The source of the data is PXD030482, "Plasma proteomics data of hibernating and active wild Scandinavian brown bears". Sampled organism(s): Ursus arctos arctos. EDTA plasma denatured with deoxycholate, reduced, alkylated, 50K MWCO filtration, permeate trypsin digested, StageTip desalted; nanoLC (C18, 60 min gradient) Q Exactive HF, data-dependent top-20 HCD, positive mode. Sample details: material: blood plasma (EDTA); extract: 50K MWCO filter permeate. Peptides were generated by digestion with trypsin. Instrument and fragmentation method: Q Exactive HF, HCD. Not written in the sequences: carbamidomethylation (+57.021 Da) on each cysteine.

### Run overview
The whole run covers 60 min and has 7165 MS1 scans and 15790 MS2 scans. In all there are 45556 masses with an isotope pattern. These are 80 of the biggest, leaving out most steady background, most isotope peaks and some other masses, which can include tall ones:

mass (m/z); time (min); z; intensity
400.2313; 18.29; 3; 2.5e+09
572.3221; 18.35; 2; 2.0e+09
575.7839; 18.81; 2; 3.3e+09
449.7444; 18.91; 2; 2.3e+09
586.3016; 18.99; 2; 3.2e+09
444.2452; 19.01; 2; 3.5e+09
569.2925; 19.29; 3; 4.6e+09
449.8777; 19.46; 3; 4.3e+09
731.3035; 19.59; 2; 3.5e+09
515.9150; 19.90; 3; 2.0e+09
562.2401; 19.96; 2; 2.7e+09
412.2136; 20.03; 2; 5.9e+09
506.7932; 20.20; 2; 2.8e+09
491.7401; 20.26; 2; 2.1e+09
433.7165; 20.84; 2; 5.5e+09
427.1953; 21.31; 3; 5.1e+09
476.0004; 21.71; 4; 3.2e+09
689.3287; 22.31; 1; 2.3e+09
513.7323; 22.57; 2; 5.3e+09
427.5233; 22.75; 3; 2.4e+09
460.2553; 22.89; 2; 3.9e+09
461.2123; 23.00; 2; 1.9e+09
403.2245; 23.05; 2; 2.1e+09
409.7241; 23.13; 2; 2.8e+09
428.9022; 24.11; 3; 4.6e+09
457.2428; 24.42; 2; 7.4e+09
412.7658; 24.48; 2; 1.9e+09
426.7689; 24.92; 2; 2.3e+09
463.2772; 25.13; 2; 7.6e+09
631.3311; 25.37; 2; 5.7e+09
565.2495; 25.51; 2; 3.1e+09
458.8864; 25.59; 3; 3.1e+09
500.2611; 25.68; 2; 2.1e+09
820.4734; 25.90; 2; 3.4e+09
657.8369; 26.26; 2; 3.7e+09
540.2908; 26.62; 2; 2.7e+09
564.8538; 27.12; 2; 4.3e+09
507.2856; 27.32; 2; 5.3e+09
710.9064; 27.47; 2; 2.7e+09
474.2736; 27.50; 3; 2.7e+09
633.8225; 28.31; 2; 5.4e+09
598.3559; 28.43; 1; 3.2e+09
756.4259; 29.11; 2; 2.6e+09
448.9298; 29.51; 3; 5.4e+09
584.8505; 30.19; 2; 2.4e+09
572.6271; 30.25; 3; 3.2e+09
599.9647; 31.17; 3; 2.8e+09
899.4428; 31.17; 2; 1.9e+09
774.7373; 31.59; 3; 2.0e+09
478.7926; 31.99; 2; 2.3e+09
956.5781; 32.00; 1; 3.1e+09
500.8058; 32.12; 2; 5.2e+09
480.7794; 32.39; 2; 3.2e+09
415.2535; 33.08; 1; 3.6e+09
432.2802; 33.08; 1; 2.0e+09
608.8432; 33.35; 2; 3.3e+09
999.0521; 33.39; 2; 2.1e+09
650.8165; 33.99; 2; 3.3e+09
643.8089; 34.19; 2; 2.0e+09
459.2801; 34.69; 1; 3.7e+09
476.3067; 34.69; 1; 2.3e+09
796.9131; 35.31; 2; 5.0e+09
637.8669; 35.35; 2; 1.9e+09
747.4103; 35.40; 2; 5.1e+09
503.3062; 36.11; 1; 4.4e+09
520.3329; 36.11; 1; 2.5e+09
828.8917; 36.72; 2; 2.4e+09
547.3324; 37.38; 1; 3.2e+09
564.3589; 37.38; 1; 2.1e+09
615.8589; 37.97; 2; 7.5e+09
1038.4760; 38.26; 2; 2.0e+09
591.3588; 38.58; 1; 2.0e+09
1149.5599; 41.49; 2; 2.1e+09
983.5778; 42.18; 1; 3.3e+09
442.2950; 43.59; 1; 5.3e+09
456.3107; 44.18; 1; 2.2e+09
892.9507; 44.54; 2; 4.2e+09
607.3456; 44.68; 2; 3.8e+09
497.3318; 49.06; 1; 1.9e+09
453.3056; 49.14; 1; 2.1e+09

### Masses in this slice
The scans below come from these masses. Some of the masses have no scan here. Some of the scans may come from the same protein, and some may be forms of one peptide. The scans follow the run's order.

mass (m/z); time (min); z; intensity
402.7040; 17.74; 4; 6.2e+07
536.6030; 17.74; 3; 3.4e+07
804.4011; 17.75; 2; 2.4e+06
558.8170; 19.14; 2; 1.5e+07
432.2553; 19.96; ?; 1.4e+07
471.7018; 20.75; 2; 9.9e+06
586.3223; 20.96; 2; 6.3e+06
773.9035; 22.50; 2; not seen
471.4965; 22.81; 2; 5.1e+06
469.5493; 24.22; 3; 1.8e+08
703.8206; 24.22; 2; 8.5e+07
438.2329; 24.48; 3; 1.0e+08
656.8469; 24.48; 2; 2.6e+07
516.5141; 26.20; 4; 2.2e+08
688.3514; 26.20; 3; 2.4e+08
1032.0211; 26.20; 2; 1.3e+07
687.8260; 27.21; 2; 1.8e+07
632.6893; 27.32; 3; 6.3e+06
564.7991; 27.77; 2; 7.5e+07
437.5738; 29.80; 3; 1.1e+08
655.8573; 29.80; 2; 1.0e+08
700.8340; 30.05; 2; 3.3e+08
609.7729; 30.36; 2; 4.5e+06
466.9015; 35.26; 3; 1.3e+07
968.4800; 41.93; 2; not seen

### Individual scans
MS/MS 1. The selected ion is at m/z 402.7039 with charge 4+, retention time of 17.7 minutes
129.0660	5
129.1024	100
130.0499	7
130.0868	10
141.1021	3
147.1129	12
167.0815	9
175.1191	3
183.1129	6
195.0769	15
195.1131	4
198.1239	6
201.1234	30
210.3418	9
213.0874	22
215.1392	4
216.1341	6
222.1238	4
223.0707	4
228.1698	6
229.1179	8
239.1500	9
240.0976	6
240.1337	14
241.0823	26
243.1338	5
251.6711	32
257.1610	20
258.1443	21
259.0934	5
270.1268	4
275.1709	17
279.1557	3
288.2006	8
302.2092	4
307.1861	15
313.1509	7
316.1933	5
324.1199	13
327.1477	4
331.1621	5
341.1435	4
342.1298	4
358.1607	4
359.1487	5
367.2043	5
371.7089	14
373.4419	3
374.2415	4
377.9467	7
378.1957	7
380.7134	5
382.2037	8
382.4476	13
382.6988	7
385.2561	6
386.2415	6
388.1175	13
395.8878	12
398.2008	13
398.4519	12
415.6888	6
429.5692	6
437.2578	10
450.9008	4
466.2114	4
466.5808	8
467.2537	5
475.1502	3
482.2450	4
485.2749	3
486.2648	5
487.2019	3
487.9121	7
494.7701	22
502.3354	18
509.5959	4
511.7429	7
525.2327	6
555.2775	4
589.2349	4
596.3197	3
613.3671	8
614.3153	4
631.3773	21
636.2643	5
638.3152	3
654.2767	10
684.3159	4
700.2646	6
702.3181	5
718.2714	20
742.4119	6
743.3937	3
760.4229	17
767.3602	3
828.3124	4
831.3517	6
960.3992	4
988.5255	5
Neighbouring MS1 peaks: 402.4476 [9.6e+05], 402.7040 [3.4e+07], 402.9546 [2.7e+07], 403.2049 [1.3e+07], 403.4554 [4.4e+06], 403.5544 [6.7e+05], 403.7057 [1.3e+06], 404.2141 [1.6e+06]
Ions assigned: 147.1129 y1+ +K; 275.1709 y2+ +Q; 502.3354 y4+ +VK; 251.6711 y4++; 631.3773 y5+ +E; 316.1933 y5++; 760.4229 y6+ +E; 380.7134 y6++; 437.2578 y7++ +L; 988.5255 y8+ +D; 494.7701 y8++; 450.9008 y11+++ +M[+15.9949]SK; 129.1024 y1-H2O+; 130.0868 y1-NH3+; 257.1610 y2-H2O+; 258.1443 y2-NH3+; 385.2561 y3-H2O+; 386.2415 y3-NH3+; 613.3671 y5-H2O+; 307.1861 y5-H2O++; 742.4119 y6-H2O+; 743.3937 y6-NH3+; 371.7089 y6-H2O++; 240.0976 b2-H2O+; 241.0823 b2-NH3+; 341.1435 b3-CH4SO+; 388.1175 b3-NH3+; 475.1502 b4-NH3+; 718.2714 b6-NH3+; 359.1487 b6-H2O++; 831.3517 b7-NH3+; 415.6888 b7-H2O++; 960.3992 b8-NH3+; 398.2008 precursor-H2O++++; 398.4519 precursor-NH3++++; 198.1239 internal SK-H2O; 201.1234 internal DL-CO; 215.1392 internal LE-CO; 216.1341 internal SK; 228.1698 internal VK; 229.1179 internal DL; 243.1338 internal LE; 259.0934 internal EE; 313.1509 internal SKD-H2O; 331.1621 internal SKD; 358.1607 internal DLE; 485.2749 internal EVKQ; 487.2019 internal DLEE
Suggested sequence: QEM[+15.9949]SKDLEEVKQK [99%]
Protein: Apolipoprotein A-I (APOA1, A0A452S0P0, Ursus americanus)

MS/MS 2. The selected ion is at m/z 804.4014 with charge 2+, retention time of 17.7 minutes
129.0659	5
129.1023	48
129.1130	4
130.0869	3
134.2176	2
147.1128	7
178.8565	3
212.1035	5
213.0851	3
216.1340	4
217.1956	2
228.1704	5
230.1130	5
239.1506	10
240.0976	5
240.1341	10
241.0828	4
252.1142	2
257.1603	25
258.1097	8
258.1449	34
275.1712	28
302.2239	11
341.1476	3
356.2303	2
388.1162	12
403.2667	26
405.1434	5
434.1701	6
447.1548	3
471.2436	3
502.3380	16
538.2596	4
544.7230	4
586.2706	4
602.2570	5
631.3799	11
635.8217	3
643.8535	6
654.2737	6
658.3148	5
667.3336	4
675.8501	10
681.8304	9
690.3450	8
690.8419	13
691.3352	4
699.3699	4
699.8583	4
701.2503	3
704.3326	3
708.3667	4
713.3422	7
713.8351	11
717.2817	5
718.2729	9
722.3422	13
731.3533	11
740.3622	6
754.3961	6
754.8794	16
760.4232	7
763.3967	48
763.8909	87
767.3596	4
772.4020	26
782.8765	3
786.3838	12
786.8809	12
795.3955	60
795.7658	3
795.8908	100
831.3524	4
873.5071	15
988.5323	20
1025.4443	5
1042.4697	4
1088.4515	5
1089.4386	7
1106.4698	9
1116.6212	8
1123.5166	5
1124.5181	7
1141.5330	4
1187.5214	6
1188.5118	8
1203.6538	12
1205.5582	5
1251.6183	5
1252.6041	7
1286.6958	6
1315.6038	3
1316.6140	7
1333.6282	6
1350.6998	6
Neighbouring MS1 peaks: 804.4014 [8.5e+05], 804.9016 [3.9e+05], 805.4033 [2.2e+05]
Same neutral mass as scan 1, in a different charge state and at about the same time. Recurring here: that scan's y1+, y2+, y4+, y5+, y6+ and y8+.
Ions assigned: 147.1128 y1+ +K; 275.1712 y2+ +Q; 403.2667 y3+ +K; 502.3380 y4+ +V; 631.3799 y5+ +E; 760.4232 y6+ +E; 873.5071 y7+ +L; 988.5323 y8+ +D; 1116.6212 y9+ +K; 1203.6538 y10+ +S; 1350.6998 y11+ +M[+15.9949]; 675.8501 y11++; 740.3622 y12++ +E; 258.1097 b2+ +QE; 405.1434 b3+ +M[+15.9949]; 1106.4698 b9+; 1205.5582 b10+ +V; 1333.6282 b11+ +K; 731.3533 b12++ +Q; 129.1023 y1-H2O+; 130.0869 y1-NH3+; 257.1603 y2-H2O+; 258.1449 y2-NH3+; 1286.6958 y11-CH4SO+; 643.8535 y11-CH4SO++; 667.3336 y11-NH3++; 240.0976 b2-H2O+; 241.0828 b2-NH3+; 341.1476 b3-CH4SO+; 388.1162 b3-NH3+; 602.2570 b5-H2O+; 717.2817 b6-H2O+; 718.2729 b6-NH3+; 831.3524 b7-NH3+; 1042.4697 b9-CH4SO+; 1088.4515 b9-H2O+; 1089.4386 b9-NH3+; 544.7230 b9-H2O++; 1141.5330 b10-CH4SO+; 1187.5214 b10-H2O+; 1188.5118 b10-NH3+; 1315.6038 b11-H2O+; 1316.6140 b11-NH3+; 658.3148 b11-H2O++; 722.3422 b12-H2O++; 230.1130 a2+; 772.4020 precursor-CH4SO++; 795.3955 precursor-H2O++; 795.8908 precursor-NH3++; 216.1340 internal SK; 228.1704 internal VK; 356.2303 internal VKQ; 471.2436 internal LEEV
Suggested sequence: QEM[+15.9949]SKDLEEVKQK [99%]
Protein: Apolipoprotein A-I (APOA1, A0A452S0P0, Ursus americanus)

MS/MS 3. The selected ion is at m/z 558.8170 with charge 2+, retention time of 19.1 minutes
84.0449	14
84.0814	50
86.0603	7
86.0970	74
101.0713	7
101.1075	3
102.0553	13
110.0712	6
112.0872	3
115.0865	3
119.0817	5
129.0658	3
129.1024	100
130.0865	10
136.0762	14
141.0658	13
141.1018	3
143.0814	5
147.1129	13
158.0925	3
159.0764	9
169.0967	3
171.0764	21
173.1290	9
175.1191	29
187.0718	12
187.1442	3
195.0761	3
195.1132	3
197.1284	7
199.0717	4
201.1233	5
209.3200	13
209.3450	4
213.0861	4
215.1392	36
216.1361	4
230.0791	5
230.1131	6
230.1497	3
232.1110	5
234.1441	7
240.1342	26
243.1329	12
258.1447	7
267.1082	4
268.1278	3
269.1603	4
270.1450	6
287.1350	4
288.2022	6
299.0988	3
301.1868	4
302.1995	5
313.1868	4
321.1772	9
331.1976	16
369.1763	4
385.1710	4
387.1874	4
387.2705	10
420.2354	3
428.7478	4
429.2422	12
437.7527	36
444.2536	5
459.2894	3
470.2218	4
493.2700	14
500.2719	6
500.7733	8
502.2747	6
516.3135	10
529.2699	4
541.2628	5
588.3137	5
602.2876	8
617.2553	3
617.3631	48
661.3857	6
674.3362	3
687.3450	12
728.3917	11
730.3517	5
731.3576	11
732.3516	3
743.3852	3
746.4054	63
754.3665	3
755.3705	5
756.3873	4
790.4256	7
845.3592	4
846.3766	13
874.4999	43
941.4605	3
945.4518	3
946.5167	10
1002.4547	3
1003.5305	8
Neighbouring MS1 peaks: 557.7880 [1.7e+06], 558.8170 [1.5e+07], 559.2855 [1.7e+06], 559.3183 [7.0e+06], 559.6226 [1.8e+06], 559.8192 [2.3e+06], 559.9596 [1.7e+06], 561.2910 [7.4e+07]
Ions assigned: 175.1191 y1+ +R; 288.2022 y2+ +L; 387.2705 y3+ +V; 516.3135 y4+ +E; 617.3631 y5+ +T; 746.4054 y6+ +E; 874.4999 y7+ +K; 437.7527 y7++; 1003.5305 y8+ +E; 502.2747 y8++; 243.1329 b2+ +LE; 500.2719 b4+ +KE; 158.0925 y1-NH3+; 728.3917 y6-H2O+; 428.7478 y7-H2O++; 429.2422 y7-NH3++; 493.2700 y8-H2O++; 215.1392 a2+; 230.1497 internal EK-CO; 240.1342 internal EK-H2O; 258.1447 internal EK; 369.1763 internal EKE-H2O; 387.1874 internal EKE; 84.0449 E-H2O immonium; 84.0814 K-NH3 immonium; 86.0970 L/I immonium; 101.1075 K immonium; 102.0553 E immonium; 112.0872 R-NH3 immonium
Suggested sequence: LEKETEVLR [99%]
Protein: Apolipoprotein A-I (APOA1, A0A452S0P0, Ursus americanus)

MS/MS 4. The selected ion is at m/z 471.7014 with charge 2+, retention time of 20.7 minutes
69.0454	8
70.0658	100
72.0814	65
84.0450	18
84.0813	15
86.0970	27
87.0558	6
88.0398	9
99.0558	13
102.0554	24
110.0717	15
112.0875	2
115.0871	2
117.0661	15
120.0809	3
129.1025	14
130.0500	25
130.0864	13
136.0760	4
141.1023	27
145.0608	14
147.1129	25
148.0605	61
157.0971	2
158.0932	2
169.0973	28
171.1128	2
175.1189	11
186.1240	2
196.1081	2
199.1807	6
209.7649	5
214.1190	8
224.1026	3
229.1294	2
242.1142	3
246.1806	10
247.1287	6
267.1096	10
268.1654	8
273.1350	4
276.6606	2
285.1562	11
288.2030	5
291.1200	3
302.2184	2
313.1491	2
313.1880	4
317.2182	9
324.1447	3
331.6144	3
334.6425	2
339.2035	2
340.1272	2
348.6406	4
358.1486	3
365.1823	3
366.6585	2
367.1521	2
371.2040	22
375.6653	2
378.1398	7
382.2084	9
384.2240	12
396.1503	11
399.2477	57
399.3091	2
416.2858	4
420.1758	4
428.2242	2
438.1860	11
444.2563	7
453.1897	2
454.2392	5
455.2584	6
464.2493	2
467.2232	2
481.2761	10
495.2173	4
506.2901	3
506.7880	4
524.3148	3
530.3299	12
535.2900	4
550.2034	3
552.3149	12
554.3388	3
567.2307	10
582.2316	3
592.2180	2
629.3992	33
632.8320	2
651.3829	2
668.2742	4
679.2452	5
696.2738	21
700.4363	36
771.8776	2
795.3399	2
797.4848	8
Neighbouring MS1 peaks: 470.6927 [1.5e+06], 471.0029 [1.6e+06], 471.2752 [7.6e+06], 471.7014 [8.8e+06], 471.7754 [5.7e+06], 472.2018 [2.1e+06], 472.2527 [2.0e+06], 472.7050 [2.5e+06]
Ions assigned: 148.0605 y1+ +E; 247.1287 y2+ +V; 438.1860 b3+ +NWH; 567.2307 b4+ +E; 696.2738 b5+ +E; 348.6406 b5++; 795.3399 b6+ +V; 130.0500 y1-H2O+; 420.1758 b3-H2O+; 550.2034 b4-NH3+; 679.2452 b5-NH3+; 340.1272 b5-NH3++; 87.0558 a1+; 273.1350 a2+; 668.2742 a5+; 378.1398 internal HEE-H2O; 396.1503 internal HEE; 453.1897 internal WHE; 495.2173 internal HEEV; 582.2316 internal WHEE; 72.0814 V immonium; 84.0450 E-H2O immonium; 102.0554 E immonium; 110.0717 H immonium
Suggested sequence: NWHEEVE [75%]
Protein: Apolipoprotein A-I (APOA1, A0A452S0P0, Ursus americanus), if the peptide is right

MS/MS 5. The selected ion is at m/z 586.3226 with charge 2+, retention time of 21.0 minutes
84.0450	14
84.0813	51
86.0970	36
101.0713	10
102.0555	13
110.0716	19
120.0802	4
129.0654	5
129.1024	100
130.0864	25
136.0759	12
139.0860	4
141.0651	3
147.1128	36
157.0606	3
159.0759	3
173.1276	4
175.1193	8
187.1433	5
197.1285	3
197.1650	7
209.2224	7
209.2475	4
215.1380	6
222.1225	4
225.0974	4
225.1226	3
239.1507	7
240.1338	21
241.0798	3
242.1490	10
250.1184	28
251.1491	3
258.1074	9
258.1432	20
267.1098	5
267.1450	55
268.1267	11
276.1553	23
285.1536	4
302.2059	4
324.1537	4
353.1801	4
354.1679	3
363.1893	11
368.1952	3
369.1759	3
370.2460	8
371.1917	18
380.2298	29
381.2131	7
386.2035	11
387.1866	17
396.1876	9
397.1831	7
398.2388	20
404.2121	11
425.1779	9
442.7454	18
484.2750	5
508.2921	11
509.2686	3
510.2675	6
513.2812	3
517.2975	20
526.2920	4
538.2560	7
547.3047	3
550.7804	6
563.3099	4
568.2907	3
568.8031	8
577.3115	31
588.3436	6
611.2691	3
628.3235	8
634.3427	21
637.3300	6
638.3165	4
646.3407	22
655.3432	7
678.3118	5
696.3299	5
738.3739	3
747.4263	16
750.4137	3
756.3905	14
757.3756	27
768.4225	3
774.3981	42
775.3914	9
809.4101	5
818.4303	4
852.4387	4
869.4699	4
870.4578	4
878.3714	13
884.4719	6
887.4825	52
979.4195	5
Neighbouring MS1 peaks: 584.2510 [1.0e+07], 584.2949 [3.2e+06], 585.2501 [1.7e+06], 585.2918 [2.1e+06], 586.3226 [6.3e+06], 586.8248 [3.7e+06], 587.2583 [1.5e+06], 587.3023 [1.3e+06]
Ions assigned: 147.1128 y1+ +K; 276.1553 y2+ +E; 404.2121 y3+ +Q; 517.2975 y4+ +L; 646.3407 y5+ +E; 774.3981 y6+ +Q; 887.4825 y7+ +L; 508.2921 y8++ +K; 157.0606 b1+ +[+27.9949]-Q; 285.1536 b2+ +K; 398.2388 b3+ +L; 655.3432 b5+ +QE; 768.4225 b6+ +L; 129.1024 y1-H2O+; 130.0864 y1-NH3+; 258.1432 y2-H2O+; 386.2035 y3-H2O+; 387.1866 y3-NH3+; 628.3235 y5-H2O+; 756.3905 y6-H2O+; 757.3756 y6-NH3+; 869.4699 y7-H2O+; 870.4578 y7-NH3+; 267.1450 b2-H2O+; 268.1267 b2-NH3+; 380.2298 b3-H2O+; 381.2131 b3-NH3+; 509.2686 b4-NH3+; 637.3300 b5-H2O+; 638.3165 b5-NH3+; 750.4137 b6-H2O+; 129.0654 a1+; 370.2460 a3+; 577.3115 precursor-H2O++; 242.1490 internal LQ; 258.1074 internal QE; 353.1801 internal LQE-H2O; 371.1917 internal LQE; 484.2750 internal LQEL; 84.0450 E-H2O immonium; 84.0813 K-NH3 immonium; 86.0970 L/I immonium; 101.0713 Q immonium; 102.0555 E immonium
Suggested sequence: [+27.9949]-QKLQELQEK [85%]
Protein: Apolipoprotein A-I (APOA1, A0A452S0P0, Ursus americanus)

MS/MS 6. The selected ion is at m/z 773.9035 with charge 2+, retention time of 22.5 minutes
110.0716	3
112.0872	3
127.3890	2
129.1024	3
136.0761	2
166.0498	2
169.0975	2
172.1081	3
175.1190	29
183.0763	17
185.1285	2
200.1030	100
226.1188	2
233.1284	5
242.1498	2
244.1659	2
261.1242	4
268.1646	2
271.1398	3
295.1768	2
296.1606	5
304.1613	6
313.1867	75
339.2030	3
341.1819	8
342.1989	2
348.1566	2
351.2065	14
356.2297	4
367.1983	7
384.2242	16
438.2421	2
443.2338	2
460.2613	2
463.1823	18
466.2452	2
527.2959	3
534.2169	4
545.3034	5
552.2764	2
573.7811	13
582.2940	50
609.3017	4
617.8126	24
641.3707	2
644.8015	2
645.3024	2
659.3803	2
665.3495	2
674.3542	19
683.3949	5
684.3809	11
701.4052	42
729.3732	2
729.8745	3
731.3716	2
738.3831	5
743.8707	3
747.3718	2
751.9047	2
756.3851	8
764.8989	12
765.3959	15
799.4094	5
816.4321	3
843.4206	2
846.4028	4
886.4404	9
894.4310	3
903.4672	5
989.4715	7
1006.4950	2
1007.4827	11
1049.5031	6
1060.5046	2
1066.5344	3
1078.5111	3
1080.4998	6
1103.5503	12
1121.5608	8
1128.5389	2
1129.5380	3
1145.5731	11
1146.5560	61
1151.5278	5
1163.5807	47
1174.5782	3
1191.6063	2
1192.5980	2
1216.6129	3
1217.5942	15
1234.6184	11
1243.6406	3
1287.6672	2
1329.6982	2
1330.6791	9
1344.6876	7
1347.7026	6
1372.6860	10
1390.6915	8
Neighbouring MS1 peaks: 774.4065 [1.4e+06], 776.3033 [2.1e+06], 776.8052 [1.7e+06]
Ions assigned: 175.1190 y1+ +R; 304.1613 y2+ +E; 460.2613 y3+ +R; 701.4052 y5+ +QL; 816.4321 y6+ +D; 903.4672 y7+ +S; 1066.5344 y8+ +Y; 1163.5807 y9+ +P; 582.2940 y9++; 1234.6184 y10+ +A; 617.8126 y10++; 1347.7026 y11+ +L; 674.3542 y11++; 738.3831 y12++ +Q; 200.1030 b2+ +AQ; 313.1867 b3+ +L; 384.2242 b4+ +A; 731.3716 b7+ +PYS; 846.4028 b8+ +D; 1243.6406 b11+ +QLR; 1372.6860 b12+ +E; 443.2338 y3-NH3+; 683.3949 y5-H2O+; 684.3809 y5-NH3+; 799.4094 y6-NH3+; 886.4404 y7-NH3+; 1049.5031 y8-NH3+; 1145.5731 y9-H2O+; 1146.5560 y9-NH3+; 573.7811 y9-NH3++; 1216.6129 y10-H2O+; 1217.5942 y10-NH3+; 609.3017 y10-NH3++; 1329.6982 y11-H2O+; 1330.6791 y11-NH3+; 665.3495 y11-H2O++; 729.3732 y12-H2O++; 729.8745 y12-NH3++; 183.0763 b2-NH3+; 295.1768 b3-H2O+; 296.1606 b3-NH3+; 367.1983 b4-NH3+; 172.1081 a2+; 356.2297 a4+; 1344.6876 a12+; 764.8989 precursor-H2O++; 765.3959 precursor-NH3++; 169.0975 internal AP; 185.1285 internal LA; 233.1284 internal PY-CO; 242.1498 internal QL; 261.1242 internal PY; 348.1566 internal PYS; 463.1823 internal PYSD; 527.2959 internal QLRE; 112.0872 R-NH3 immonium; 136.0761 Y immonium
Suggested sequence: AQLAPYSDQLRER [99%]
Protein: Apolipoprotein A-I (APOA1, A0A452S0P0, Ursus americanus)

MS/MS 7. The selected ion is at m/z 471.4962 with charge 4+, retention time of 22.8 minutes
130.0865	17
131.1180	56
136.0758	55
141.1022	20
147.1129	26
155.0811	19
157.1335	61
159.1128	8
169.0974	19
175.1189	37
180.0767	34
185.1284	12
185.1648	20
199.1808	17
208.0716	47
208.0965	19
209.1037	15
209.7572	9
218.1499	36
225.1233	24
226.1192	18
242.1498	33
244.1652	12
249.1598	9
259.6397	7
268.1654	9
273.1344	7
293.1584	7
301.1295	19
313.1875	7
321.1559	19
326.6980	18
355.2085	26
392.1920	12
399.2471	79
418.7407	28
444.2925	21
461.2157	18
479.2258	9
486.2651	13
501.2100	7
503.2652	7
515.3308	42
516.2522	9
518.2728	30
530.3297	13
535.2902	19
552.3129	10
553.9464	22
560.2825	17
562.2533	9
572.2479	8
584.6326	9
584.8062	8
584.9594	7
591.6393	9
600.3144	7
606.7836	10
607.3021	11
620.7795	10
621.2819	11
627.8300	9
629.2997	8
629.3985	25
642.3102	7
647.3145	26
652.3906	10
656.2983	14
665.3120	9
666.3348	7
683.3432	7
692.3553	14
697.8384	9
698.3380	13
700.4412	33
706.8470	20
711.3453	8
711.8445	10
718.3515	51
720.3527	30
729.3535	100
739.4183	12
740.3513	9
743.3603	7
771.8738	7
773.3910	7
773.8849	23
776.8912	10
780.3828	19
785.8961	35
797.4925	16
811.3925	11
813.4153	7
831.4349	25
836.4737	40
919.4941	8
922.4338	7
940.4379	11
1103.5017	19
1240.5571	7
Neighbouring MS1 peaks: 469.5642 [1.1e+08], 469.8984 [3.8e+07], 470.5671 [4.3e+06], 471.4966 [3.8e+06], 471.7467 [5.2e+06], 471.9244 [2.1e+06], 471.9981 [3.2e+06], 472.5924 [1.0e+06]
Ions assigned: 147.1129 y1+ +K; 218.1499 y2+ +A; 355.2085 y3+ +H; 518.2728 y4+ +Y; 259.6397 y4++; 647.3145 y5+ +E; 718.3515 y6+ +A; 831.4349 y7+ +L; 665.3120 y13++; 729.3535 y14++ +K; 785.8961 y15++ +L; 242.1498 b2+ +LQ; 313.1875 b3+ +A; 130.0865 y1-NH3+; 629.2997 y5-H2O+; 656.2983 y13-H2O++; 720.3527 y14-H2O++; 776.8912 y15-H2O++; 225.1233 b2-NH3+; 501.2100 internal AEYH; 136.0758 Y immonium
Suggested sequence: LQALKED[-18.0106]GGASLAEYHAK [50%] or LQALKEDGGAS[-18.0106]LAEYHAK [30%] or LQALKE[-18.0106]DGGASLAEYHAK [10%]
These differ only in where the modification sits.
Protein: Apolipoprotein A-I (APOA1, A0A452S0P0, Ursus americanus)

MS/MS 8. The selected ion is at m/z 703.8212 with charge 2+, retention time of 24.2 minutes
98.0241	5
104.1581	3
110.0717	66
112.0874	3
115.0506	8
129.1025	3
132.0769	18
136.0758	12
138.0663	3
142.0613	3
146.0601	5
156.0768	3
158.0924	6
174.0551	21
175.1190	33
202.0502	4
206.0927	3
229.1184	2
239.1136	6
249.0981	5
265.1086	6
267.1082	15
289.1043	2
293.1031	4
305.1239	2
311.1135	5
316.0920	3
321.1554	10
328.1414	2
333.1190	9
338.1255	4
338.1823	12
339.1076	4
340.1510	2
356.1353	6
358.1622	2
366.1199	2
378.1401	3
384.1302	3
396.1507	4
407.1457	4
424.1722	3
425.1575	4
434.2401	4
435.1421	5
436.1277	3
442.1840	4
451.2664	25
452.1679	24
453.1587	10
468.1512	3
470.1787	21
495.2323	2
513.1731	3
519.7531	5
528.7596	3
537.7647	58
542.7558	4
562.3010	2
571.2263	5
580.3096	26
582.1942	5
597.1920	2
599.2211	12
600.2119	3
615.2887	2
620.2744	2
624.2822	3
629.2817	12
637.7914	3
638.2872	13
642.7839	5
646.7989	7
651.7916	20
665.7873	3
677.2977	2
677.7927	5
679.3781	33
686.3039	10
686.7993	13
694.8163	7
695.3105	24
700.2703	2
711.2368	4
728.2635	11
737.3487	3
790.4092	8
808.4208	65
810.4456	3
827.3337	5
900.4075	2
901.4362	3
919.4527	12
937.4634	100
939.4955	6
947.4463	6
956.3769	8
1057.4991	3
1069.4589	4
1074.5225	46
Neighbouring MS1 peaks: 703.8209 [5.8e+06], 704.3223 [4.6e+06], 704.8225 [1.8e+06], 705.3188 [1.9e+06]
Ions assigned: 175.1190 y1+ +R; 338.1823 y2+ +Y; 451.2664 y3+ +L; 580.3096 y4+ +E; 679.3781 y5+ +V; 808.4208 y6+ +E; 937.4634 y7+ +E; 1074.5225 y8+ +H; 537.7647 y8++; 646.7989 y9++ +W[+31.9898]; 333.1190 b2+ +NW[+31.9898]; 470.1787 b3+ +H; 599.2211 b4+ +E; 728.2635 b5+ +E; 827.3337 b6+ +V; 956.3769 b7+ +E; 1069.4589 b8+ +L; 158.0924 y1-NH3+; 321.1554 y2-NH3+; 434.2401 y3-NH3+; 562.3010 y4-H2O+; 790.4092 y6-H2O+; 919.4527 y7-H2O+; 1057.4991 y8-NH3+; 528.7596 y8-H2O++; 637.7914 y9-H2O++; 638.2872 y9-NH3++; 316.0920 b2-NH3+; 452.1679 b3-H2O+; 582.1942 b4-NH3+; 711.2368 b5-NH3+; 305.1239 a2+; 442.1840 a3+; 571.2263 a4+; 700.2703 a5+; 694.8163 precursor-H2O++; 695.3105 precursor-NH3++; 229.1184 internal EV; 239.1136 internal HE-CO; 249.0981 internal HE-H2O; 267.1082 internal HE; 328.1414 internal W[+31.9898]H-CO; 340.1510 internal EEV-H2O; 356.1353 internal W[+31.9898]H; 358.1622 internal EEV; 378.1401 internal HEE-H2O; 396.1507 internal HEE; 110.0717 H immonium; 112.0874 R-NH3 immonium; 136.0758 Y immonium
Suggested sequence: NW[+31.9898]HEEVELYR [90%]
Protein: Apolipoprotein A-I (APOA1, A0A452S0P0, Ursus americanus)

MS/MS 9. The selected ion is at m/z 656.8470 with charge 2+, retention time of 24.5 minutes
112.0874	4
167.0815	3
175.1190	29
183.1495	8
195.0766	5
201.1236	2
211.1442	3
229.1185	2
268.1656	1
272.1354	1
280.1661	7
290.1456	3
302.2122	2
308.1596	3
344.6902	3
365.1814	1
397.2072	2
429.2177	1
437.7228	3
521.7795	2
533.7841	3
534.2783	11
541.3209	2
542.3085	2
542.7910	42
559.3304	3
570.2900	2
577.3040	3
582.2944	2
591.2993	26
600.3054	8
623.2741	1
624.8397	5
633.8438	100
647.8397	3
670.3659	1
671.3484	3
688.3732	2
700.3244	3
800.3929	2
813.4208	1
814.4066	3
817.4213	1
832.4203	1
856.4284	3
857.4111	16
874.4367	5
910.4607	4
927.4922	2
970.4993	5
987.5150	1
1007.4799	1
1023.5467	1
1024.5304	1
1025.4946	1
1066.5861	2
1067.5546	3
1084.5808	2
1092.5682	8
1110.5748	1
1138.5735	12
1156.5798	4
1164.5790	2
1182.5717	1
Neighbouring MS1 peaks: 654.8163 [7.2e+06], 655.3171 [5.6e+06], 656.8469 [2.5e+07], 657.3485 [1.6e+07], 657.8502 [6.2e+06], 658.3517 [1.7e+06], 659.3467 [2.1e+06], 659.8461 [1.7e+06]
Ions assigned: 175.1190 y1+ +R; 290.1456 y2+ +D; 559.3304 y4+ +LR; 688.3732 y5+ +E; 344.6902 y5++; 817.4213 y6+ +E; 874.4367 y7+ +G; 437.7228 y7++; 987.5150 y8+ +L; 1084.5808 y9+ +P; 542.7910 y9++; 600.3054 y10++ +S[+27.9949]; 229.1185 b2+ +LS[+27.9949]; 1023.5467 b9+; 1138.5735 b10+ +D; 272.1354 y2-H2O+; 429.2177 y3-NH3+; 541.3209 y4-H2O+; 542.3085 y4-NH3+; 670.3659 y5-H2O+; 671.3484 y5-NH3+; 800.3929 y6-NH3+; 856.4284 y7-H2O+; 857.4111 y7-NH3+; 970.4993 y8-NH3+; 1067.5546 y9-NH3+; 533.7841 y9-H2O++; 534.2783 y9-NH3++; 1182.5717 y10-NH3+; 591.2993 y10-H2O++; 308.1596 b3-H2O+; 201.1236 a2+; 1110.5748 a10+; 647.8397 precursor-H2O++; 183.1495 internal PL-CO; 211.1442 internal PL; 268.1656 internal PLG; 397.2072 internal PLGE; 112.0874 R-NH3 immonium
Suggested sequence: LS[+27.9949]PLGEELRDR [90%]
Protein: Apolipoprotein A-I (APOA1, A0A452S0P0, Ursus americanus)

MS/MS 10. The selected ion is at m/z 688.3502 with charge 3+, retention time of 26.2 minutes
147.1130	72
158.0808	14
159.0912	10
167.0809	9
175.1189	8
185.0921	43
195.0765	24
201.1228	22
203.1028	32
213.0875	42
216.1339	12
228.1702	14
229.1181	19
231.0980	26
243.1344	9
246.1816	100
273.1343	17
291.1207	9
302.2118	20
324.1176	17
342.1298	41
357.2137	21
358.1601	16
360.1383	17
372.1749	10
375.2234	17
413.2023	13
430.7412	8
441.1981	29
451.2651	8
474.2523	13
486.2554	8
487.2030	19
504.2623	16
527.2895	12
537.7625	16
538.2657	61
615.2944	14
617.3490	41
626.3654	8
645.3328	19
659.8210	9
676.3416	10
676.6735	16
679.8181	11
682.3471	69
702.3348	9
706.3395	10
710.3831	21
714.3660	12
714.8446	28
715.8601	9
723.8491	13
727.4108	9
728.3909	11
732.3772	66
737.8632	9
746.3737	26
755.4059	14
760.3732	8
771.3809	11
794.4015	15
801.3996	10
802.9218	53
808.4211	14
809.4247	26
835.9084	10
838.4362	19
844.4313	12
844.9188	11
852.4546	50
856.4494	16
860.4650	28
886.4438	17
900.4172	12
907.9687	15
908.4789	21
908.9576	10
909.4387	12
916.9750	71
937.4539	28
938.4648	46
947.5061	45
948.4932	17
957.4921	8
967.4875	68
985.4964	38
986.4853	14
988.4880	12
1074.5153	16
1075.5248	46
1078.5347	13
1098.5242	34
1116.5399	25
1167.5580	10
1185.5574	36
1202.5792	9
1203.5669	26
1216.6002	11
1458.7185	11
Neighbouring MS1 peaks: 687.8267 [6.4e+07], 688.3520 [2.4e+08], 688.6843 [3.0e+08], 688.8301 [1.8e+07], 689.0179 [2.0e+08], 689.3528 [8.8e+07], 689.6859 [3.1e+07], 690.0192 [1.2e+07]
Ions assigned: 147.1130 y1+ +K; 246.1816 y2+ +V; 375.2234 y3+ +E; 504.2623 y4+ +E; 617.3490 y5+ +L; 732.3772 y6+ +D; 860.4650 y7+ +K; 430.7412 y7++; 947.5061 y8+ +S; 474.2523 y8++; 1078.5347 y9+ +M; 746.3737 y12++ +RQE; 802.9218 y13++ +L; 852.4546 y14++ +V; 916.9750 y15++ +E; 967.4875 y16++ +T; 645.3328 y16+++; 231.0980 b2+ +ET; 360.1383 b3+ +E; 728.3909 b6+ +VLR; 856.4494 b7+ +Q; 985.4964 b8+ +E; 1116.5399 b9+ +M; 1203.5669 b10+ +S; 723.8491 b12++ +KD; 844.9188 b14++ +LE; 909.4387 b15++ +E; 228.1702 y2-H2O+; 357.2137 y3-H2O+; 486.2554 y4-H2O+; 714.3660 y6-H2O+; 659.8210 y11-NH3++; 737.8632 y12-NH3++; 794.4015 y13-NH3++; 907.9687 y15-H2O++; 908.4789 y15-NH3++; 213.0875 b2-H2O+; 342.1298 b3-H2O+; 441.1981 b4-H2O+; 710.3831 b6-H2O+; 838.4362 b7-H2O+; 1098.5242 b9-H2O+; 1185.5574 b10-H2O+; 714.8446 b12-H2O++; 771.3809 b13-H2O++; 835.9084 b14-H2O++; 900.4172 b15-H2O++; 203.1028 a2+; 682.3471 precursor-H2O+++; 201.1228 internal EV-CO; 216.1339 internal SK; 229.1181 internal EV; 243.1344 internal LE; 358.1601 internal DLE; 372.1749 internal LEE; 487.2030 internal DLEE; 527.2895 internal LRQE
Suggested sequence: ETEVLRQEMSKDLEEVK [99%]
Protein: Apolipoprotein A-I (APOA1, A0A452S0P0, Ursus americanus)

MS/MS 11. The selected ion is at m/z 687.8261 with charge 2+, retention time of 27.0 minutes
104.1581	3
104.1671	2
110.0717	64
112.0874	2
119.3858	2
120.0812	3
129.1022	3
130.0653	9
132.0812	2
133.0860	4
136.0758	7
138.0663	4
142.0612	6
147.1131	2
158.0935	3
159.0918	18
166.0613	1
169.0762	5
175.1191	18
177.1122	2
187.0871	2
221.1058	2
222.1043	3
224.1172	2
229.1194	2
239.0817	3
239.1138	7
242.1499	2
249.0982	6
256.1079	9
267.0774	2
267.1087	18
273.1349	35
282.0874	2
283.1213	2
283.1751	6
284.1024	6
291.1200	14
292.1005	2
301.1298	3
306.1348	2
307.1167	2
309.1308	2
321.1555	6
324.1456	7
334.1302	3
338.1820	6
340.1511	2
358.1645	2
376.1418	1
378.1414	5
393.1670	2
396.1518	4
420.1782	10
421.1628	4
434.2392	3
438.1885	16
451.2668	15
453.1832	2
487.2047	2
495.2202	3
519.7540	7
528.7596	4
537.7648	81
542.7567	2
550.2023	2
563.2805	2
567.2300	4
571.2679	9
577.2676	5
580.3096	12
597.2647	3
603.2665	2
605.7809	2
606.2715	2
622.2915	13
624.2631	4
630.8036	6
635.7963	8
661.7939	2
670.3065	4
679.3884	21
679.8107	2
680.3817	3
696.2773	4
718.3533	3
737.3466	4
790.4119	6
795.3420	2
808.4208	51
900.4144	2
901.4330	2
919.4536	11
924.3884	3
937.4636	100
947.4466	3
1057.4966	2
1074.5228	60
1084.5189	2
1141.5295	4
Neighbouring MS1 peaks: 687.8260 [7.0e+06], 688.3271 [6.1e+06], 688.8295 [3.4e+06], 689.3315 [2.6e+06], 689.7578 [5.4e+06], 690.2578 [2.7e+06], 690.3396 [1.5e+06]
Relative to scan 8, this peptide measures about 31.99 Da lighter. Recurring here: scan 8's y1+, y2+, y3+, y4+, y6+, y7+, y8+ and y8++. Moved by the same mass: scan 8's b2+ to 301.1298, b3+ to 438.1885, b4+ to 567.2300, b5+ to 696.2773, b6+ to 795.3420.
Ions assigned: 175.1191 y1+ +R; 338.1820 y2+ +Y; 451.2668 y3+ +L; 580.3096 y4+ +E; 808.4208 y6+ +EV; 937.4636 y7+ +E; 1074.5228 y8+ +H; 537.7648 y8++; 630.8036 y9++ +W; 301.1298 b2+ +NW; 438.1885 b3+ +H; 567.2300 b4+ +E; 696.2773 b5+ +E; 795.3420 b6+ +V; 924.3884 b7+ +E; 158.0935 y1-NH3+; 321.1555 y2-NH3+; 434.2392 y3-NH3+; 563.2805 y4-NH3+; 790.4119 y6-H2O+; 919.4536 y7-H2O+; 1057.4966 y8-NH3+; 528.7596 y8-H2O++; 622.2915 y9-NH3++; 283.1213 b2-H2O+; 284.1024 b2-NH3+; 420.1782 b3-H2O+; 421.1628 b3-NH3+; 550.2023 b4-NH3+; 273.1349 a2+; 229.1194 internal EV; 239.1138 internal HE-CO; 249.0982 internal HE-H2O; 267.1087 internal HE; 324.1456 internal WH; 378.1414 internal HEE-H2O; 396.1518 internal HEE; 487.2047 internal EEVE; 495.2202 internal HEEV; 110.0717 H immonium; 112.0874 R-NH3 immonium; 136.0758 Y immonium; 159.0918 W immonium
Suggested sequence: NWHEEVELYR [99%]
Protein: Apolipoprotein A-I (APOA1, A0A452S0P0, Ursus americanus)

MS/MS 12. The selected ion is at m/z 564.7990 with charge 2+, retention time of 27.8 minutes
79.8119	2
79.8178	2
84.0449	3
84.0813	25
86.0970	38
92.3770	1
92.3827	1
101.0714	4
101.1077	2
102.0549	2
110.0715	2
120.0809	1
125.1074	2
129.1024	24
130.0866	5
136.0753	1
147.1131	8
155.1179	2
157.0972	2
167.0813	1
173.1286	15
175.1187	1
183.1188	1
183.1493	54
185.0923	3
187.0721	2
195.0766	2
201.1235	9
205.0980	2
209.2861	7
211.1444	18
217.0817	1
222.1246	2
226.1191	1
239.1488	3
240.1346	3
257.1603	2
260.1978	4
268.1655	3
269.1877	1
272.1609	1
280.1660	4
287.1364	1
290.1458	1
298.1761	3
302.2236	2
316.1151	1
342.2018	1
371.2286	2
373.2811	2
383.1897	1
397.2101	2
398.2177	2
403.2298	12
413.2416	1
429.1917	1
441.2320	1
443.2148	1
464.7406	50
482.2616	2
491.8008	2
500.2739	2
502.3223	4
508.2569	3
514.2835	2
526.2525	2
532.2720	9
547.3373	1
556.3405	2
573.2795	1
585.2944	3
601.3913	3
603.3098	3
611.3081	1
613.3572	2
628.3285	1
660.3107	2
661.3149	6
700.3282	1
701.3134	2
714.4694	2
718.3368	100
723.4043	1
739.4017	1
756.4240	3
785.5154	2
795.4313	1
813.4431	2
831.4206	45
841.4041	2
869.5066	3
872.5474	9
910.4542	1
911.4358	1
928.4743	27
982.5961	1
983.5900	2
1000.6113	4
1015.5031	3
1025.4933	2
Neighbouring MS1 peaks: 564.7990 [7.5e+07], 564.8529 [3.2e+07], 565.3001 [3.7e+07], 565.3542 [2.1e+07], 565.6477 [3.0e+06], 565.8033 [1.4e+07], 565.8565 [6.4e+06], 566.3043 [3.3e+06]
Ions assigned: 290.1458 y2+ +RD; 403.2298 y3+ +L; 532.2720 y4+ +E; 661.3149 y5+ +E; 718.3368 y6+ +G; 831.4206 y7+ +L; 928.4743 y8+ +P; 464.7406 y8++; 1015.5031 y9+ +S; 508.2569 y9++; 201.1235 b2+ +LS; 298.1761 b3+ +P; 700.3282 y6-H2O+; 701.3134 y6-NH3+; 910.4542 y8-H2O+; 280.1660 b3-H2O+; 173.1286 a2+; 157.0972 internal SP-CO; 167.0813 internal SP-H2O; 183.1493 internal PL-CO; 185.0923 internal SP; 187.0721 internal GE; 211.1444 internal PL; 268.1655 internal PLG; 316.1151 internal GEE; 397.2101 internal PLGE; 526.2525 internal PLGEE; 84.0449 E-H2O immonium; 86.0970 L/I immonium; 102.0549 E immonium
Suggested sequence: LSPLGEELRD [99%]
Protein: Apolipoprotein A-I (APOA1, A0A452S0P0, Ursus americanus)

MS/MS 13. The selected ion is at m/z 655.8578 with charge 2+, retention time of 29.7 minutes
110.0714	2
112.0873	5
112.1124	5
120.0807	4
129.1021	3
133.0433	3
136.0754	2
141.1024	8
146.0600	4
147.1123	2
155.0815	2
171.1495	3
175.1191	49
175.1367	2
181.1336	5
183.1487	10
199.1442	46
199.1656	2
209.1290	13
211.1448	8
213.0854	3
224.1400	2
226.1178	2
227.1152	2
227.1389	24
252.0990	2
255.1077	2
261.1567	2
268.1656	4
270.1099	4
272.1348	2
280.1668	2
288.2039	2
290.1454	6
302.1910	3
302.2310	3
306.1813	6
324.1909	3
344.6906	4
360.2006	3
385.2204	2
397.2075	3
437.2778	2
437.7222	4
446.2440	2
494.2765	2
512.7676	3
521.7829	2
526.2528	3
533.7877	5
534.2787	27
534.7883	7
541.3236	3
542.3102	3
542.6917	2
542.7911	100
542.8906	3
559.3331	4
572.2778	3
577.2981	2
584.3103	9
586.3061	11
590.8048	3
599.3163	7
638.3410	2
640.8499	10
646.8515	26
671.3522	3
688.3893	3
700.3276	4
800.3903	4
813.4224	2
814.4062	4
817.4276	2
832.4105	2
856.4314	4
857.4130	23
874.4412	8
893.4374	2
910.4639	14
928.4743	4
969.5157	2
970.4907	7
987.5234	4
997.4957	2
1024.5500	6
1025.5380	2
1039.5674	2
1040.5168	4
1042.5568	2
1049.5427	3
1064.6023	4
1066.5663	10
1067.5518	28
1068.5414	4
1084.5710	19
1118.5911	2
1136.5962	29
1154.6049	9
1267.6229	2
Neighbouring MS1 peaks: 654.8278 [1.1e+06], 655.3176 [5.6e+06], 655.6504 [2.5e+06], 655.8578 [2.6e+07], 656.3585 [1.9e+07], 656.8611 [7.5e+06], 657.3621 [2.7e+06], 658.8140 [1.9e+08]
Compared with scan 9, this peptide measures about 1.98 Da lighter. The peaks in common include scan 9's y2+, y4+, y5++, y7+, y7++, y8+, y9+ and y9++. Shifted by that mass: that scan's b2+ to 227.1389, b10+ to 1136.5962.
Ions assigned: 175.1191 y1+ +R; 290.1454 y2+ +D; 446.2440 y3+ +R; 559.3331 y4+ +L; 344.6906 y5++ +E; 874.4412 y7+ +GE; 437.7222 y7++; 987.5234 y8+ +L; 1084.5710 y9+ +P; 542.7911 y9++; 586.3061 y10++ +S; 227.1389 b2+ +[+26.0157]-LS; 324.1909 b3+ +P; 437.2778 b4+ +L; 1136.5962 b10+; 272.1348 y2-H2O+; 541.3236 y4-H2O+; 542.3102 y4-NH3+; 671.3522 y5-NH3+; 800.3903 y6-NH3+; 856.4314 y7-H2O+; 857.4130 y7-NH3+; 969.5157 y8-H2O+; 970.4907 y8-NH3+; 1066.5663 y9-H2O+; 1067.5518 y9-NH3+; 533.7877 y9-H2O++; 534.2787 y9-NH3++; 577.2981 y10-H2O++; 209.1290 b2-H2O+; 306.1813 b3-H2O+; 1118.5911 b10-H2O+; 112.1124 a1+; 199.1442 a2+; 646.8515 precursor-H2O++; 183.1487 internal PL-CO; 211.1448 internal PL; 268.1656 internal PLG; 385.2204 internal LRD; 397.2075 internal PLGE; 526.2528 internal PLGEE; 112.0873 R-NH3 immonium
Suggested sequence: [+26.0157]-LSPLGEELRDR [90%]
Protein: Apolipoprotein A-I (APOA1, A0A452S0P0, Ursus americanus)

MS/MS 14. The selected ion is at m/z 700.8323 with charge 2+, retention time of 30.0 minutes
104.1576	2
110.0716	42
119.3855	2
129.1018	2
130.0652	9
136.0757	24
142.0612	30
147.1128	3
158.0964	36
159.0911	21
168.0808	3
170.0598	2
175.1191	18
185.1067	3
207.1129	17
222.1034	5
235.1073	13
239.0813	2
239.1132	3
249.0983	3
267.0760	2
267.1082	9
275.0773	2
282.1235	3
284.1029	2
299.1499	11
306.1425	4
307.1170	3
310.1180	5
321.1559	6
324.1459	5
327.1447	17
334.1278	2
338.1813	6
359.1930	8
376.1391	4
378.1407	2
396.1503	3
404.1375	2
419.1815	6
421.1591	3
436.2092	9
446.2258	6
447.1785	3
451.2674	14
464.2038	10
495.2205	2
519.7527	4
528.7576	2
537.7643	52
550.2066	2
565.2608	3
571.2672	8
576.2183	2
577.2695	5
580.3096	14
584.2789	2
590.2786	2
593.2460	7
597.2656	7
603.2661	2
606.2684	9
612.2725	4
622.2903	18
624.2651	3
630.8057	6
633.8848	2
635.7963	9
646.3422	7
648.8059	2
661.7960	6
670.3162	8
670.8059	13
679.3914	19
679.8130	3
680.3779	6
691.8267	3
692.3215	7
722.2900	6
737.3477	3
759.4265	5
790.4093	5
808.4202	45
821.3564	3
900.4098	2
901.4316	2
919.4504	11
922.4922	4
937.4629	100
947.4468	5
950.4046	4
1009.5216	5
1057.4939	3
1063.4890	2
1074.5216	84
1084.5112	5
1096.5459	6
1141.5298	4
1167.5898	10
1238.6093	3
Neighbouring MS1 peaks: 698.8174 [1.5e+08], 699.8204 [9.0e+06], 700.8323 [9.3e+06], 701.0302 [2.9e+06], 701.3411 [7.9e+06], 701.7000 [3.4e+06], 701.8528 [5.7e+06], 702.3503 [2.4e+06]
Relative to scan 11, the neutral mass is about 26.01 Da heavier. Shared peaks include scan 11's y2+, y3+, y4+, y6+, y7+, y8+, y8++ and y9++. Shifted by that mass: scan 11's b2+ to 327.1447, b3+ to 464.2038, b4+ to 593.2460, b5+ to 722.2900, b6+ to 821.3564.
Ions assigned: 175.1191 y1+ +R; 338.1813 y2+ +Y; 451.2674 y3+ +L; 580.3096 y4+ +E; 808.4202 y6+ +EV; 937.4629 y7+ +E; 1074.5216 y8+ +H; 537.7643 y8++; 630.8057 y9++ +W; 327.1447 b2+ +[+26.0157]-NW; 464.2038 b3+ +H; 593.2460 b4+ +E; 722.2900 b5+ +E; 821.3564 b6+ +V; 950.4046 b7+ +E; 1063.4890 b8+ +L; 321.1559 y2-NH3+; 790.4093 y6-H2O+; 919.4504 y7-H2O+; 1057.4939 y8-NH3+; 528.7576 y8-H2O++; 622.2903 y9-NH3++; 310.1180 b2-NH3+; 447.1785 b3-NH3+; 576.2183 b4-NH3+; 299.1499 a2+; 436.2092 a3+; 691.8267 precursor-H2O++; 692.3215 precursor-NH3++; 239.1132 internal HE-CO; 249.0983 internal HE-H2O; 267.1082 internal HE; 324.1459 internal WH; 378.1407 internal HEE-H2O; 396.1503 internal HEE; 495.2205 internal HEEV; 110.0716 H immonium; 136.0757 Y immonium; 159.0911 W immonium
Suggested sequence: [+26.0157]-NWHEEVELYR [75%]
Protein: Apolipoprotein A-I (APOA1, A0A452S0P0, Ursus americanus), if the peptide is right

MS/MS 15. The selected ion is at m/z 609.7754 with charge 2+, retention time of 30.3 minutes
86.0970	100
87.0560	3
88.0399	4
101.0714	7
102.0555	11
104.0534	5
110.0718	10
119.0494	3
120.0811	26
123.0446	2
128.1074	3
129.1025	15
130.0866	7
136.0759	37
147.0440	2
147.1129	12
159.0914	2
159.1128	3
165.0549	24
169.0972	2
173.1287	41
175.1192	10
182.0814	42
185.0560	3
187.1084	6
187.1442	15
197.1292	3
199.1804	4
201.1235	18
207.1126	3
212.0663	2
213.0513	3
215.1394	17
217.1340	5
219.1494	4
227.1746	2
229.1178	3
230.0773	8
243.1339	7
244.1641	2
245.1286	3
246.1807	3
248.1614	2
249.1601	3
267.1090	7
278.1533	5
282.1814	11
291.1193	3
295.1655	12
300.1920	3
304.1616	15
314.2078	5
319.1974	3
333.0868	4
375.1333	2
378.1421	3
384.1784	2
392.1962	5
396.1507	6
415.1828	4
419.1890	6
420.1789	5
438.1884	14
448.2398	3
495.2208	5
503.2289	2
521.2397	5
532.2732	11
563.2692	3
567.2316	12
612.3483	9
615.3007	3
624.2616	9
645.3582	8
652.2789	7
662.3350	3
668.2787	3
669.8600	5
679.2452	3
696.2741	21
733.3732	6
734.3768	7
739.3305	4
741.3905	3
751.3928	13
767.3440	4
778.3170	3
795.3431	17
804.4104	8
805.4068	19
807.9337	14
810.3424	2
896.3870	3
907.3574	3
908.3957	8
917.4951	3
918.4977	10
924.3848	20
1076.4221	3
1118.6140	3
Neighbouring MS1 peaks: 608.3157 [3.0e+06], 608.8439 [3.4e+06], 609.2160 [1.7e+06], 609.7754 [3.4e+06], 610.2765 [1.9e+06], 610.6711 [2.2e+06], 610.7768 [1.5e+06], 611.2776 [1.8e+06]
Against scan 11, the neutral mass is about 156.10 Da lighter. Shared peaks include scan 11's b3+, b4+, b5+, b6+ and b7+. Moved by the same mass: scan 11's y2+ to 182.0814 (y1+ here), y3+ to 295.1655 (y2+ here).
Ions assigned: 182.0814 y1+ +Y; 295.1655 y2+ +L; 438.1884 b3+ +NWH; 567.2316 b4+ +E; 696.2741 b5+ +E; 795.3431 b6+ +V; 924.3848 b7+ +E; 420.1789 b3-H2O+; 679.2452 b5-NH3+; 778.3170 b6-NH3+; 907.3574 b7-NH3+; 87.0560 a1+; 668.2787 a5+; 767.3440 a6+; 896.3870 a7+; 378.1421 internal HEE-H2O; 396.1507 internal HEE; 495.2208 internal HEEV; 86.0970 L/I immonium; 102.0555 E immonium; 110.0718 H immonium; 136.0759 Y immonium; 159.0914 W immonium
Suggested sequence: NWHEEVELY [99%]
Protein: Apolipoprotein A-I (APOA1, A0A452S0P0, Ursus americanus)

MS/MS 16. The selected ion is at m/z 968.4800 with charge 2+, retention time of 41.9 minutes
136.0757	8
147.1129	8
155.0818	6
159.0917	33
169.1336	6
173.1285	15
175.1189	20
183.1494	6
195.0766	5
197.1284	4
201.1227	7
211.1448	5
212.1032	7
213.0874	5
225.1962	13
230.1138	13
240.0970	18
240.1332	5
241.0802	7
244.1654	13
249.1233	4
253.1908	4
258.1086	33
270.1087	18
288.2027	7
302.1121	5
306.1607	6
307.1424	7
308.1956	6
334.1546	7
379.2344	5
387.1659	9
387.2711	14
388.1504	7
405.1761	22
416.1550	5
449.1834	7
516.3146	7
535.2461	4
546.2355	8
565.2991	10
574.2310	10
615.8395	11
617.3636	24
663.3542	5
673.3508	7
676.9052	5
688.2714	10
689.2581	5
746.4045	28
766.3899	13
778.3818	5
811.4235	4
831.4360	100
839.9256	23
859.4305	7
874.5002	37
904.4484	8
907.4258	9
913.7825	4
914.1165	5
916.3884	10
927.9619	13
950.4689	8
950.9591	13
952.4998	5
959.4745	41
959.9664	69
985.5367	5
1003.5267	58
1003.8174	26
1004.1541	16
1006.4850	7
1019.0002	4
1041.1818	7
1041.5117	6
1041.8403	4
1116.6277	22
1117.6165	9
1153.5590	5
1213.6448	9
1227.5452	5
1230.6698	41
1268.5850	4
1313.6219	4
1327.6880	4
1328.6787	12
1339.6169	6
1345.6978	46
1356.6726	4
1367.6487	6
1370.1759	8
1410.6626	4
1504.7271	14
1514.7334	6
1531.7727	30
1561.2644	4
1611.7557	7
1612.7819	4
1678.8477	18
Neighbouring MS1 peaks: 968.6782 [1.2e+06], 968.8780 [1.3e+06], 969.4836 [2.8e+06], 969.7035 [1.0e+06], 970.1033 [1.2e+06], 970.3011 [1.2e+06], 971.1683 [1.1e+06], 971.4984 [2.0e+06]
Against scan 3, this peptide measures about 819.33 Da heavier. Recurring here: scan 3's y1+, y2+, y3+, y4+, y5+, y6+ and y7+.
Ions assigned: 175.1189 y1+ +R; 288.2027 y2+ +L; 387.2711 y3+ +V; 516.3146 y4+ +E; 617.3636 y5+ +T; 746.4045 y6+ +E; 874.5002 y7+ +K; 1116.6277 y9+ +LE; 1230.6698 y10+ +N; 615.8395 y10++; 1345.6978 y11+ +D; 673.3508 y11++; 1531.7727 y12+ +W; 766.3899 y12++; 1678.8477 y13+ +F; 839.9256 y13++; 904.4484 y14++ +E; 258.1086 b2+ +QE; 405.1761 b3+ +F; 985.5367 y8-H2O+; 1213.6448 y10-NH3+; 1327.6880 y11-H2O+; 1328.6787 y11-NH3+; 240.0970 b2-H2O+; 241.0802 b2-NH3+; 387.1659 b3-H2O+; 388.1504 b3-NH3+; 574.2310 b4-NH3+; 688.2714 b5-H2O+; 689.2581 b5-NH3+; 916.3884 b7-NH3+; 230.1138 a2+; 959.4745 precursor-H2O++; 959.9664 precursor-NH3++; 302.1121 internal WD; 306.1607 internal FW-CO; 334.1546 internal FW; 416.1550 internal WDN; 449.1834 internal FWD; 159.0917 W immonium
Suggested sequence: QEFWDNLEKETEVLR [99%]
Protein: Apolipoprotein A-I (APOA1, A0A452S0P0, Ursus americanus)

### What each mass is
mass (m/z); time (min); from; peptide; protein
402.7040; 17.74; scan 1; QEM[+15.9949]SKDLEEVKQK; APOA1
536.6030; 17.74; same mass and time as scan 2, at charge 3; QEM[+15.9949]SKDLEEVKQK; APOA1
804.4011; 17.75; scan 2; QEM[+15.9949]SKDLEEVKQK; APOA1
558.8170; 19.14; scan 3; LEKETEVLR; APOA1
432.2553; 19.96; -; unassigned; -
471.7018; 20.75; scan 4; NWHEEVE (uncertain); APOA1, if the peptide is right
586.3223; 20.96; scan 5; [+27.9949]-QKLQELQEK; APOA1
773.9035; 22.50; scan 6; AQLAPYSDQLRER; APOA1
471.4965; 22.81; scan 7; LQALKED[-18.0106]GGASLAEYHAK (site uncertain); APOA1
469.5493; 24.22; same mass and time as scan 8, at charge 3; NW[+31.9898]HEEVELYR; APOA1
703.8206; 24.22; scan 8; NW[+31.9898]HEEVELYR; APOA1
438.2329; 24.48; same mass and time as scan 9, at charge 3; LS[+27.9949]PLGEELRDR; APOA1
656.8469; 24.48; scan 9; LS[+27.9949]PLGEELRDR; APOA1
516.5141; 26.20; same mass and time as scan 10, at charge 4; ETEVLRQEMSKDLEEVK; APOA1
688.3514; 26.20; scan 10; ETEVLRQEMSKDLEEVK; APOA1
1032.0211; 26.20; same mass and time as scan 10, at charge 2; ETEVLRQEMSKDLEEVK; APOA1
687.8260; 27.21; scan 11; NWHEEVELYR; APOA1
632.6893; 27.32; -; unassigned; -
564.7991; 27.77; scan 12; LSPLGEELRD; APOA1
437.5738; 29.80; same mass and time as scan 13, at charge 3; [+26.0157]-LSPLGEELRDR; APOA1
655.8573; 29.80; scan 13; [+26.0157]-LSPLGEELRDR; APOA1
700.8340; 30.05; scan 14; [+26.0157]-NWHEEVELYR (uncertain); APOA1, if the peptide is right
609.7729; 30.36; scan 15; NWHEEVELY; APOA1
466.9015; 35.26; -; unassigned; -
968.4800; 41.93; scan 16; QEFWDNLEKETEVLR; APOA1

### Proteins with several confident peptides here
- Scans 1, 2, 3, 5, 6, 7, 8, 9, 10, 11, 12, 13, 15 and 16: 11 peptides of Apolipoprotein A-I (APOA1, A0A452S0P0, Ursus americanus). These scans cover residues 92-119, 130-139, 155-174, 184-196 and 201-218 of its 266 residues. Scans 4 and 14 may belong here too.